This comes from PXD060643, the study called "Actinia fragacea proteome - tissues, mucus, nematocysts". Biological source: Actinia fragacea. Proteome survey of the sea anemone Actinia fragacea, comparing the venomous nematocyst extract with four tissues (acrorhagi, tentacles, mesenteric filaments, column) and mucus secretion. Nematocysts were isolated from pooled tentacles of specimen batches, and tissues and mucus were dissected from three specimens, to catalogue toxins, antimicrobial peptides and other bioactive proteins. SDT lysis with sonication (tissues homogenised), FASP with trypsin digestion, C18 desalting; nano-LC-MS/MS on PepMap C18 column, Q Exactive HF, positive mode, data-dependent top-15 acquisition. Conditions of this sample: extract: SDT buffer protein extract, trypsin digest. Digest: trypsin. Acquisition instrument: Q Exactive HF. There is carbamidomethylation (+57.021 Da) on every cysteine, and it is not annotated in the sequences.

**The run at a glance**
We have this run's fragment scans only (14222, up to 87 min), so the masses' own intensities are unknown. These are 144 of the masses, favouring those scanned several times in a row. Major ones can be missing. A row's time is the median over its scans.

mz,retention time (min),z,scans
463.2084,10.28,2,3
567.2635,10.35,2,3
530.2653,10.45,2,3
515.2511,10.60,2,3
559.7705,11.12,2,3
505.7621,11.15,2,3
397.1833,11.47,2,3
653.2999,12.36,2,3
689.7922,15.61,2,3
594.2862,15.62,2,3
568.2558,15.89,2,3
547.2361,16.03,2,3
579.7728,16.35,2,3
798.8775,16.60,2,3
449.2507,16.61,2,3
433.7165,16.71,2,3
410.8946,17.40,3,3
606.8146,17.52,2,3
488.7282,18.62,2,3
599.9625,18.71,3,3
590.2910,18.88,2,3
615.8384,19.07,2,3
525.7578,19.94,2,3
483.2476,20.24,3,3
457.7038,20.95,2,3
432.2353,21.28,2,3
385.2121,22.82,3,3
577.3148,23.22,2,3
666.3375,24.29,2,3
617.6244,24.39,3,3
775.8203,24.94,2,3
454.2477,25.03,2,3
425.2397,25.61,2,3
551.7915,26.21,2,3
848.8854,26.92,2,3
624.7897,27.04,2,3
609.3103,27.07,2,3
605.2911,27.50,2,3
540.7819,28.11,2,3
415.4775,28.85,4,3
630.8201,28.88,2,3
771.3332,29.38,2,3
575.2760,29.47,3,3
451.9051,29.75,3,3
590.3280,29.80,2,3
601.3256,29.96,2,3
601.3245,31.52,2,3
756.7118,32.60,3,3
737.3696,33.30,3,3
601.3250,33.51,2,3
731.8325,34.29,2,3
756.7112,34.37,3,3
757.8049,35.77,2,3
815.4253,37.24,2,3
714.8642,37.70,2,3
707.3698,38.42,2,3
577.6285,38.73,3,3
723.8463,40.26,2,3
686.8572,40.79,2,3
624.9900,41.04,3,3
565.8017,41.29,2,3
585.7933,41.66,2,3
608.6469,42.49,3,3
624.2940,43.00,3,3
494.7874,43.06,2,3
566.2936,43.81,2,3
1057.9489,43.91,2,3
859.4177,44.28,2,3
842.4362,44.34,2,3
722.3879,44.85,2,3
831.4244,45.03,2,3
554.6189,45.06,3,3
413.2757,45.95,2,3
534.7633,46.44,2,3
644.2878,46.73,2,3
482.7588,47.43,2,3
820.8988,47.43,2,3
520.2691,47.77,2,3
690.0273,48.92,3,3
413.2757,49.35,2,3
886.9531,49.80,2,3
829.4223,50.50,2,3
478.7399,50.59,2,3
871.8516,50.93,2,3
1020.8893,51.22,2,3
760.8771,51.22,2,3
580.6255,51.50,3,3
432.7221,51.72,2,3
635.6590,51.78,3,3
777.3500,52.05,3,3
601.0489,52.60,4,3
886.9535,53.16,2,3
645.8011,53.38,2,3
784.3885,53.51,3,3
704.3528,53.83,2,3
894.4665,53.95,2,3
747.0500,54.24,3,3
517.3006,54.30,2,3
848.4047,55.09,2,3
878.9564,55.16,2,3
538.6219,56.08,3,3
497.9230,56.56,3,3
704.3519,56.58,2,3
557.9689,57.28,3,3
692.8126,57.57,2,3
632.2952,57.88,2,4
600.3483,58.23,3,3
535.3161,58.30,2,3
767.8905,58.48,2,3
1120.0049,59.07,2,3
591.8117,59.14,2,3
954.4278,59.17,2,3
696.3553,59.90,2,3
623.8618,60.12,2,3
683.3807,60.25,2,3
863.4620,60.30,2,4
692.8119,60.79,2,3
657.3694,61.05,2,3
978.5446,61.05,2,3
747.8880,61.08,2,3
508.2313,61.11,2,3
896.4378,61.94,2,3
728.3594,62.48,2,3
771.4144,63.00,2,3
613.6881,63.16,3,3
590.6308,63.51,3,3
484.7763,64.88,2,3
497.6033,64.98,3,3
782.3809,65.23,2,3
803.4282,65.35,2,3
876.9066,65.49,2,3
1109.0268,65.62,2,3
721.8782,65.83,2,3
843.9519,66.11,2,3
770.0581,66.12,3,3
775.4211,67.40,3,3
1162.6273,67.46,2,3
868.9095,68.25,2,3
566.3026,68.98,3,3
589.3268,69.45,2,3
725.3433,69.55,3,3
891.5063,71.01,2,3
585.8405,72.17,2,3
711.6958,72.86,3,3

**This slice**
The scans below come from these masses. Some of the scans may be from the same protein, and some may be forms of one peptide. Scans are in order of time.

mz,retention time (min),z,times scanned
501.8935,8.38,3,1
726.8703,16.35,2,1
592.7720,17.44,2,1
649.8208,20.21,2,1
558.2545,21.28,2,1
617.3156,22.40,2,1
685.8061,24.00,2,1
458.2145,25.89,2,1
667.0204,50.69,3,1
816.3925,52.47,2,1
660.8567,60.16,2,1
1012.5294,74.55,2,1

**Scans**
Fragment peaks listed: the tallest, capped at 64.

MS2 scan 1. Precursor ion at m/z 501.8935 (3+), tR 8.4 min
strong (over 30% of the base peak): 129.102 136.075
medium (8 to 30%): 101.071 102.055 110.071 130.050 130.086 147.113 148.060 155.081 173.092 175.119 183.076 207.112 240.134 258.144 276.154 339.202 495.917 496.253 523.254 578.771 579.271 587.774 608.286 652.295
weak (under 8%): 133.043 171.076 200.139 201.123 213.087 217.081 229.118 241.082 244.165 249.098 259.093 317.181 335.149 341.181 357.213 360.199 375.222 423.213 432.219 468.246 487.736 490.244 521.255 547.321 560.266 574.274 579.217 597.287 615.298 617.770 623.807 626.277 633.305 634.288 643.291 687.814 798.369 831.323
Identified fragments:
* 175.119 = y1 +R
* 432.219 = y3 +QE
* 423.213 = y6 2+ +RQE
* 487.736 = y7 2+ +E
* 523.254 = y8 2+ +A
* 587.774 = y9 2+ +E
* 652.295 = y10 2+ +E
* 687.814 = y11 2+ +A
* 578.771 = y9-H2O 2+
* 643.291 = y10-H2O 2+
* 183.076 = b2-H2O
* 102.055 = a1
* 173.092 = a2
* 101.071 = imm Q
* 579.271 = y9-H2O 2+ iso1
ID: EAEEAERQEQER
Chance of being right: 99%
Alternatives: none
From: Src substrate cortactin-like (LOC116293864, A0A6P8HNF6, Actinia tenebrosa)

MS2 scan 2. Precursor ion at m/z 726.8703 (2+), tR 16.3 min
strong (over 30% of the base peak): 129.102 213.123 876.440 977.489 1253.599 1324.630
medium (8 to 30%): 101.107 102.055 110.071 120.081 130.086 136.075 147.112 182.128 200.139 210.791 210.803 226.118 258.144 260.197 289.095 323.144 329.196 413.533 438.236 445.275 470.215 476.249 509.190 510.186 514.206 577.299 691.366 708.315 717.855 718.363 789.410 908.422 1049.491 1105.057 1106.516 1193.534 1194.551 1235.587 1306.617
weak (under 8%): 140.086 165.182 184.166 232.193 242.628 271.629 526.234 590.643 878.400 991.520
Identified fragments:
* 147.112 = y1 +K
* 260.197 = y2 +I
* 445.275 = y5 +GGA
* 718.363 = y8 +SGE
* 789.410 = y9 +A
* 876.440 = y10 +S
* 977.489 = y11 +T
* 1106.516 = y12 +E
* 1253.599 = y13 +F
* 1324.630 = y14 +A
* 200.139 = b2 +KA
* 476.249 = b4 +FE
* 577.299 = b5 +T
* 1193.534 = b13
* 1306.617 = b14 +I
* 129.102 = y1-H2O
* 130.086 = y1-NH3
* 1235.587 = y13-H2O
* 182.128 = b2-H2O
* 329.196 = b3-H2O
* 101.107 = a1
* 717.855 = p-H2O 2+
* 102.055 = imm E
* 120.081 = imm F
ID: KAFETSASGEGGAIK
Chance of being right: 99%
Alternatives: none
From: Sorbitol dehydrogenase (LOC116290256, A0A6P8HKA1, Actinia tenebrosa)

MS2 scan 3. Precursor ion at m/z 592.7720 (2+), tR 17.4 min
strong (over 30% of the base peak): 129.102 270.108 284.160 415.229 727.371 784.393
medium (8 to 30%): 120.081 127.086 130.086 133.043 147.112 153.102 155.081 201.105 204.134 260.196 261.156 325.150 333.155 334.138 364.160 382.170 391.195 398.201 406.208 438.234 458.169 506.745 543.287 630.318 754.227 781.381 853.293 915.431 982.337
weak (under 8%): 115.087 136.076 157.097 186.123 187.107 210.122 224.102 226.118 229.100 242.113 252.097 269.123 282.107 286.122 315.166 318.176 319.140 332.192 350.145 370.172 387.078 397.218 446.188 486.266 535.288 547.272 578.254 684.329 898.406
Identified fragments:
* 147.112 = y1 +K
* 261.156 = y2 +N
* 318.176 = y3 +G
* 415.229 = y4 +P
* 486.266 = y5 +A
* 543.287 = y6 +G
* 630.318 = y7 +S
* 727.371 = y8 +P
* 784.393 = y9 +G
* 915.431 = y10 +M
* 506.745 = y11 2+ +P
* 270.108 = b3 +DGP
* 458.169 = b5 +MG
* 129.102 = y1-H2O
* 130.086 = y1-NH3
* 397.218 = y4-H2O
* 398.201 = y4-NH3
* 898.406 = y10-NH3
* 252.097 = b3-H2O
* 242.113 = a3
* 127.086 = int(GP-CO)
* 155.081 = int(GP)
* 201.105 = int(PM-CO)
* 226.118 = int(GAP)
* 229.100 = int(PM)
* 269.123 = int(PGN)
* 286.122 = int(GPM)
ID: DGPMGPSGAPGNK
Chance of being right: 99%
Alternatives: none
From: Collagen alpha-1(IX) chain-like (LOC116296641, A0A6P8I6A9, Actinia tenebrosa)

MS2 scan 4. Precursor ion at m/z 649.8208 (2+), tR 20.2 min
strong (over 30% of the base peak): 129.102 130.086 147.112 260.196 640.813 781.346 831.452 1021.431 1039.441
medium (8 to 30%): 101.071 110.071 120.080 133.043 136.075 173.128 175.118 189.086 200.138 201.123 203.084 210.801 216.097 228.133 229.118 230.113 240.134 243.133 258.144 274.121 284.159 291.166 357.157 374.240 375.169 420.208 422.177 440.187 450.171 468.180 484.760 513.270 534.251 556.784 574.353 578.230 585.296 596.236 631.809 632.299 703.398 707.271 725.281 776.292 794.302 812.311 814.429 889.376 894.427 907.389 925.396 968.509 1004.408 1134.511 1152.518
Identified fragments:
* 147.112 = y1 +K
* 260.196 = y2 +I
* 374.240 = y3 +N
* 574.353 = y5 +SL
* 703.398 = y6 +E
* 831.452 = y7 +Q
* 968.509 = y8 +H
* 484.760 = y8 2+
* 513.270 = y9 2+ +G
* 556.784 = y10 2+ +S
* 585.296 = y11 2+ +G
* 468.180 = b5
* 596.236 = b6 +Q
* 725.281 = b7 +E
* 812.311 = b8 +S
* 925.396 = b9 +L
* 1039.441 = b10 +N
* 1152.518 = b11 +I
* 129.102 = y1-H2O
* 130.086 = y1-NH3
* 814.429 = y7-NH3
* 450.171 = b5-H2O
* 578.230 = b6-H2O
* 707.271 = b7-H2O
* 794.302 = b8-H2O
* 907.389 = b9-H2O
* 1021.431 = b10-H2O
* 1134.511 = b11-H2O
* 440.187 = a5
* 640.813 = p-H2O 2+
* 173.128 = int(SL-CO)
* 200.138 = int(LN-CO)
* 201.123 = int(SL)
* 228.133 = int(LN)
* 101.071 = imm Q
* 110.071 = imm H
ID: EGSGHQESLNIK
Chance of being right: 99%
Alternatives: none
From: Src substrate cortactin-like (LOC116293864, A0A6P8HNF6, Actinia tenebrosa)

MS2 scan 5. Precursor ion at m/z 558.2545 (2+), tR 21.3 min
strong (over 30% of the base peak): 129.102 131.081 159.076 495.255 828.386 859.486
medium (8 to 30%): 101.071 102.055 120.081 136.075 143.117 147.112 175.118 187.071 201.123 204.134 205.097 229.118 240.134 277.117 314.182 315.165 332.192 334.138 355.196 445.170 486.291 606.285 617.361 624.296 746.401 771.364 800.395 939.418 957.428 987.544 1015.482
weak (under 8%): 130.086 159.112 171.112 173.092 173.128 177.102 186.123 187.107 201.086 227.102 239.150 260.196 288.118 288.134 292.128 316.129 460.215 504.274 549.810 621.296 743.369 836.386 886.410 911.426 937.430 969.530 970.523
Identified fragments:
* 147.112 = y1 +K
* 204.134 = y2 +G
* 332.192 = y3 +Q
* 495.255 = y4 +Y
* 624.296 = y5 +E
* 771.364 = y6 +F
* 828.386 = y7 +G
* 957.428 = y8 +E
* 159.076 = b2 +SA
* 288.118 = b3 +E
* 129.102 = y1-H2O
* 130.086 = y1-NH3
* 186.123 = y2-H2O
* 187.107 = y2-NH3
* 314.182 = y3-H2O
* 315.165 = y3-NH3
* 606.285 = y5-H2O
* 939.418 = y8-H2O
* 131.081 = a2
* 173.092 = int(AE-CO)
* 177.102 = int(GF-CO)
* 187.071 = int(EG)
* 201.086 = int(AE)
* 205.097 = int(GF)
* 277.117 = int(FE)
* 292.128 = int(YQ)
* 316.129 = int(EGF-H2O)
* 334.138 = int(EGF)
* 101.071 = imm Q
* 102.055 = imm E
* 120.081 = imm F
* 136.075 = imm Y
ID: SAEGFEYQGK
Chance of being right: 99%
Alternatives: none
From: Src substrate cortactin-like (LOC116293864, A0A6P8HNF6, Actinia tenebrosa)

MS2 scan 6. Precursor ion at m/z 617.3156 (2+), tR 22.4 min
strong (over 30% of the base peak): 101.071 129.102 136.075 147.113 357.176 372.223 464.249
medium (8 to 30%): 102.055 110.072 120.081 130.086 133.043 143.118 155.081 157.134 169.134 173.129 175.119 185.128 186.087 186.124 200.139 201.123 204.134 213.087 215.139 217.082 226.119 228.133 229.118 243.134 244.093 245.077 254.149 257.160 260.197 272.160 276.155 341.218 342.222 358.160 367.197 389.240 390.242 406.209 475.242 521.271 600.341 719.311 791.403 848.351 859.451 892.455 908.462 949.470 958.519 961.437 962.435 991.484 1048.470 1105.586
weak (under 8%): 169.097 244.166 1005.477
Identified fragments:
* 147.113 = y1 +K
* 791.403 = y7
* 892.455 = y8 +T
* 949.470 = y9 +G
* 475.242 = y9 2+
* 186.087 = b3 +AGG
* 129.102 = y1-H2O
* 130.086 = y1-NH3
* 101.071 = a2
* 133.043 = imm C(cam)
ID: AGGVGTAATQLCK
Chance of being right: 90%
Alternatives: none
From: Synaptic vesicle membrane protein VAT-1 homolog (LOC116295166, A0A6P8I1L8, Actinia tenebrosa)

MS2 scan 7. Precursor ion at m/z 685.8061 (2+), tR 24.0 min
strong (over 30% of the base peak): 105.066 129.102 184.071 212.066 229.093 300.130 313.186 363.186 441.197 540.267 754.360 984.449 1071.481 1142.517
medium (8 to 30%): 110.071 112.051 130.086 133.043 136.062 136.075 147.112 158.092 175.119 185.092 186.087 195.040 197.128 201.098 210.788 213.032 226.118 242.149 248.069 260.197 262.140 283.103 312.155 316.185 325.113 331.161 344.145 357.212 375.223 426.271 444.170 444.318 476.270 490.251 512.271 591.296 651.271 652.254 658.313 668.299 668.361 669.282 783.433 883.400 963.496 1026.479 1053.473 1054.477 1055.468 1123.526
Identified fragments:
* 147.112 = y1 +K
* 262.140 = y2 +D
* 363.186 = y3 +T
* 476.270 = y4 +L
* 591.296 = y5 +D
* 754.360 = y6 +Y
* 883.400 = y7 +E
* 984.449 = y8 +T
* 1071.481 = y9 +S
* 1142.517 = y10 +A
* 229.093 = b2 +NN
* 300.130 = b3 +A
* 129.102 = y1-H2O
* 130.086 = y1-NH3
* 1053.473 = y9-H2O
* 212.066 = b2-NH3
* 283.103 = b3-NH3
* 201.098 = a2
* 158.092 = int(NA-CO)
* 186.087 = int(NA)
* 136.075 = imm Y
* 1054.477 = y9-H2O iso1
ID: NNASTEYDLTDK
Chance of being right: 99%
Alternatives: none
From: 60S ribosomal protein L3-like (LOC116289539, A0A6P8HIE7, Actinia tenebrosa)

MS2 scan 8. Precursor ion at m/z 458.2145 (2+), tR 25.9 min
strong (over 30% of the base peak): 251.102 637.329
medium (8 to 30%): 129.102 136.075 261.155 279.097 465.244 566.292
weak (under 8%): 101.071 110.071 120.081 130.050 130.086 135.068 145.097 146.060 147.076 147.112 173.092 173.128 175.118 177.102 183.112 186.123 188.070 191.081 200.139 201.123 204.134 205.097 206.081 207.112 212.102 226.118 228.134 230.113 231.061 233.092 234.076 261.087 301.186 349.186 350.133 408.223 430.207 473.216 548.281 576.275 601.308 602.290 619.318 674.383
Identified fragments:
* 147.112 = y1 +K
* 204.134 = y2 +G
* 261.155 = y3 +G
* 408.223 = y4 +F
* 465.244 = y5 +G
* 566.292 = y6 +T
* 637.329 = y7 +A
* 279.097 = b2 +DY
* 350.133 = b3 +A
* 129.102 = y1-H2O
* 130.086 = y1-NH3
* 186.123 = y2-H2O
* 548.281 = y6-H2O
* 619.318 = y7-H2O
* 261.087 = b2-H2O
* 251.102 = a2
* 145.097 = int(AT-CO)
* 173.092 = int(AT)
* 177.102 = int(GF-CO)
* 205.097 = int(GF)
* 212.102 = int(ATG-H2O)
* 230.113 = int(ATG)
* 120.081 = imm F
* 136.075 = imm Y
ID: DYATGFGGK
Chance of being right: 99%
Alternatives: none
From: Src substrate cortactin-like (LOC116293864, A0A6P8HNF6, Actinia tenebrosa)

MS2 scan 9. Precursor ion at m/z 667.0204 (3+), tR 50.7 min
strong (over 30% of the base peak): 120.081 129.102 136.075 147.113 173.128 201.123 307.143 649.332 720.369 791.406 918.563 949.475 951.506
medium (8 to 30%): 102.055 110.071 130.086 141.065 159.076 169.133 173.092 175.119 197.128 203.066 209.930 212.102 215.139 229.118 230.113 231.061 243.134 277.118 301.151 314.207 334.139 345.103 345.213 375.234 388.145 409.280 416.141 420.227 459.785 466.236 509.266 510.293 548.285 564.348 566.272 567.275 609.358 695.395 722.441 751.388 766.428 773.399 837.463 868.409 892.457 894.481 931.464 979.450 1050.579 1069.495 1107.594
Relative to scan 6, this peptide measures about 765.42 Da heavier. The peaks in common include scan 6's y1, y7, y8 and y9. Moved by the same mass: that scan's b3 to 951.506 (b10 here).
Identified fragments:
* 147.113 = y1 +K
* 307.143 = y2 +C
* 420.227 = y3 +L
* 548.285 = y4 +Q
* 649.332 = y5 +T
* 720.369 = y6 +A
* 791.406 = y7 +A
* 892.457 = y8 +T
* 949.475 = y9 +G
* 201.123 = b2 +SI
* 314.207 = b3 +L
* 564.348 = b5 +IH
* 695.395 = b6 +M
* 766.428 = b7 +A
* 837.463 = b8 +A
* 894.481 = b9 +G
* 951.506 = b10 +G
* 1050.579 = b11 +V
* 1107.594 = b12 +G
* 129.102 = y1-H2O
* 130.086 = y1-NH3
* 773.399 = y7-H2O
* 931.464 = y9-H2O
* 466.236 = y9-H2O 2+
* 409.280 = b4-H2O
* 173.128 = a2
* 141.065 = int(GT-H2O)
* 159.076 = int(GT)
* 173.092 = int(TA)
* 212.102 = int(TQ-H2O)
* 230.113 = int(TQ)
* 301.151 = int(ATQ)
* 110.071 = imm H
ID: SILIHMAAGGVGTAATQLCK
Chance of being right: 99%
Alternatives: none
From: Synaptic vesicle membrane protein VAT-1 homolog (LOC116295166, A0A6P8I1L8, Actinia tenebrosa)

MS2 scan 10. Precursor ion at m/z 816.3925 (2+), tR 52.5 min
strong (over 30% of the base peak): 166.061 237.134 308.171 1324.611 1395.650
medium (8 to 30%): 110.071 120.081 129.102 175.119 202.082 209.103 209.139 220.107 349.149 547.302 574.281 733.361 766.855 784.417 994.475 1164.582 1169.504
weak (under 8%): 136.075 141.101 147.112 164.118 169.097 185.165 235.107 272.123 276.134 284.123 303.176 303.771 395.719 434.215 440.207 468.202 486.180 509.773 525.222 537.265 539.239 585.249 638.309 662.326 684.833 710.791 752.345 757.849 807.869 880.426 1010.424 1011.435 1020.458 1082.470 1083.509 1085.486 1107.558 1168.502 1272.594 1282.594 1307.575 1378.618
Identified fragments:
* 175.119 = y1 +R
* 303.176 = y2 +Q
* 434.215 = y3 +M
* 547.302 = y4 +L
* 662.326 = y5 +D
* 733.361 = y6 +A
* 880.426 = y7 +F
* 994.475 = y8 +N
* 1107.558 = y9 +L
* 1164.582 = y10 +G
* 1324.611 = y11 +C
* 1395.650 = y12 +A
* 766.855 = y13 2+ +H
* 237.134 = b2 +VH
* 308.171 = b3 +A
* 468.202 = b4 +C
* 525.222 = b5 +G
* 638.309 = b6 +L
* 752.345 = b7 +N
* 1085.486 = b10 +FAD
* 574.281 = y10-NH3 2+
* 1307.575 = y11-NH3
* 1378.618 = y12-NH3
* 757.849 = y13-H2O 2+
* 209.139 = a2
* 440.207 = a4
* 807.869 = p-NH3 2+
* 209.103 = int(HA)
* 110.071 = imm H
* 120.081 = imm F
ID: VHACGLNFADLMQR
Chance of being right: 99%
Alternatives: none
From: Synaptic vesicle membrane protein VAT-1 homolog (LOC116295166, A0A6P8I1L8, Actinia tenebrosa)

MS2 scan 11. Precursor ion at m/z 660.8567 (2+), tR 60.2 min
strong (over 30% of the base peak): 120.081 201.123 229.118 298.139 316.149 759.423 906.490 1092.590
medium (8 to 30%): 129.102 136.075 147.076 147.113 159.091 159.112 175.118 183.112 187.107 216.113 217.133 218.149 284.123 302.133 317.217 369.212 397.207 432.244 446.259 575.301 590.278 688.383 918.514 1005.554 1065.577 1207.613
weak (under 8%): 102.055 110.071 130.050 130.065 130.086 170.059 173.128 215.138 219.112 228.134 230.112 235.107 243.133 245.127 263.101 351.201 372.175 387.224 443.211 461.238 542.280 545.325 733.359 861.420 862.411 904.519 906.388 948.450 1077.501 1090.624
Identified fragments:
* 147.113 = y1 +K
* 218.149 = y2 +A
* 317.217 = y3 +V
* 446.259 = y4 +E
* 575.301 = y5 +E
* 688.383 = y6 +L
* 759.423 = y7 +A
* 906.490 = y8 +F
* 1005.554 = y9 +V
* 1092.590 = y10 +S
* 1207.613 = y11 +D
* 229.118 = b2 +ID
* 316.149 = b3 +S
* 129.102 = y1-H2O
* 130.086 = y1-NH3
* 298.139 = b3-H2O
* 397.207 = b4-H2O
* 201.123 = a2
* 159.112 = int(SV-CO)
* 187.107 = int(SV)
* 215.138 = int(LE-CO)
* 219.112 = int(FA)
* 243.133 = int(LE)
* 284.123 = int(DSV-H2O)
* 302.133 = int(DSV)
* 372.175 = int(LEE)
* 443.211 = int(ALEE)
* 461.238 = int(FALE)
* 102.055 = imm E
* 120.081 = imm F
ID: IDSVFALEEVAK
Chance of being right: 99%
Alternatives: none
From: Synaptic vesicle membrane protein VAT-1 homolog (LOC116295166, A0A6P8I1L8, Actinia tenebrosa)

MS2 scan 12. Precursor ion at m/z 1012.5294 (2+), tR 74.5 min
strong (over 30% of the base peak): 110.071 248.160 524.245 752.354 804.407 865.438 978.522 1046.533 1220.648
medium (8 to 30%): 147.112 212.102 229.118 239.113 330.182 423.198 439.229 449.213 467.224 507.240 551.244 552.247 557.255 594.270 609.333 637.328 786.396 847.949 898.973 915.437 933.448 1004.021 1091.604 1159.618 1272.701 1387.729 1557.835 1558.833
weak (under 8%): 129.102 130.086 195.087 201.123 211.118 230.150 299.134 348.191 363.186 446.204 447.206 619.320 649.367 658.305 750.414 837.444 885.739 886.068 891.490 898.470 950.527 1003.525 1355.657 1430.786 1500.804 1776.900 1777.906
Identified fragments: none made
ID: unassigned

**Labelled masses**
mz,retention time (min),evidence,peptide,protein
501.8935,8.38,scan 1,EAEEAERQEQER,Src substrate cortactin-like (A0A6P8HNF6)
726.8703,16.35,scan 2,KAFETSASGEGGAIK,Sorbitol dehydrogenase (A0A6P8HKA1)
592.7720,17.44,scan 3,DGPMGPSGAPGNK,Collagen alpha-1(IX) chain-like (A0A6P8I6A9)
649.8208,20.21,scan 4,EGSGHQESLNIK,Src substrate cortactin-like (A0A6P8HNF6)
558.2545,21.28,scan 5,SAEGFEYQGK,Src substrate cortactin-like (A0A6P8HNF6)
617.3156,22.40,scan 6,AGGVGTAATQLCK,Synaptic vesicle membrane protein VAT-1 homolog (A0A6P8I1L8)
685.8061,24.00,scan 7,NNASTEYDLTDK,60S ribosomal protein L3-like (A0A6P8HIE7)
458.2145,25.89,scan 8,DYATGFGGK,Src substrate cortactin-like (A0A6P8HNF6)
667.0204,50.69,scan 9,SILIHMAAGGVGTAATQLCK,Synaptic vesicle membrane protein VAT-1 homolog (A0A6P8I1L8)
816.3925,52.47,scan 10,VHACGLNFADLMQR,Synaptic vesicle membrane protein VAT-1 homolog (A0A6P8I1L8)
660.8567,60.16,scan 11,IDSVFALEEVAK,Synaptic vesicle membrane protein VAT-1 homolog (A0A6P8I1L8)
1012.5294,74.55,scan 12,unknown,-

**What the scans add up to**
- Scans 1, 4, 5 and 8: 4 peptides of Src substrate cortactin-like (LOC116293864, A0A6P8HNF6, Actinia tenebrosa). These scans cover residues 45-56, 116-124, 209-218 and 431-442 of its 534 residues.
- Scans 6, 9, 10 and 11: 4 peptides of Synaptic vesicle membrane protein VAT-1 homolog (LOC116295166, A0A6P8I1L8, Actinia tenebrosa). These scans cover residues 73-86, 181-200 and 346-357 of its 422 residues.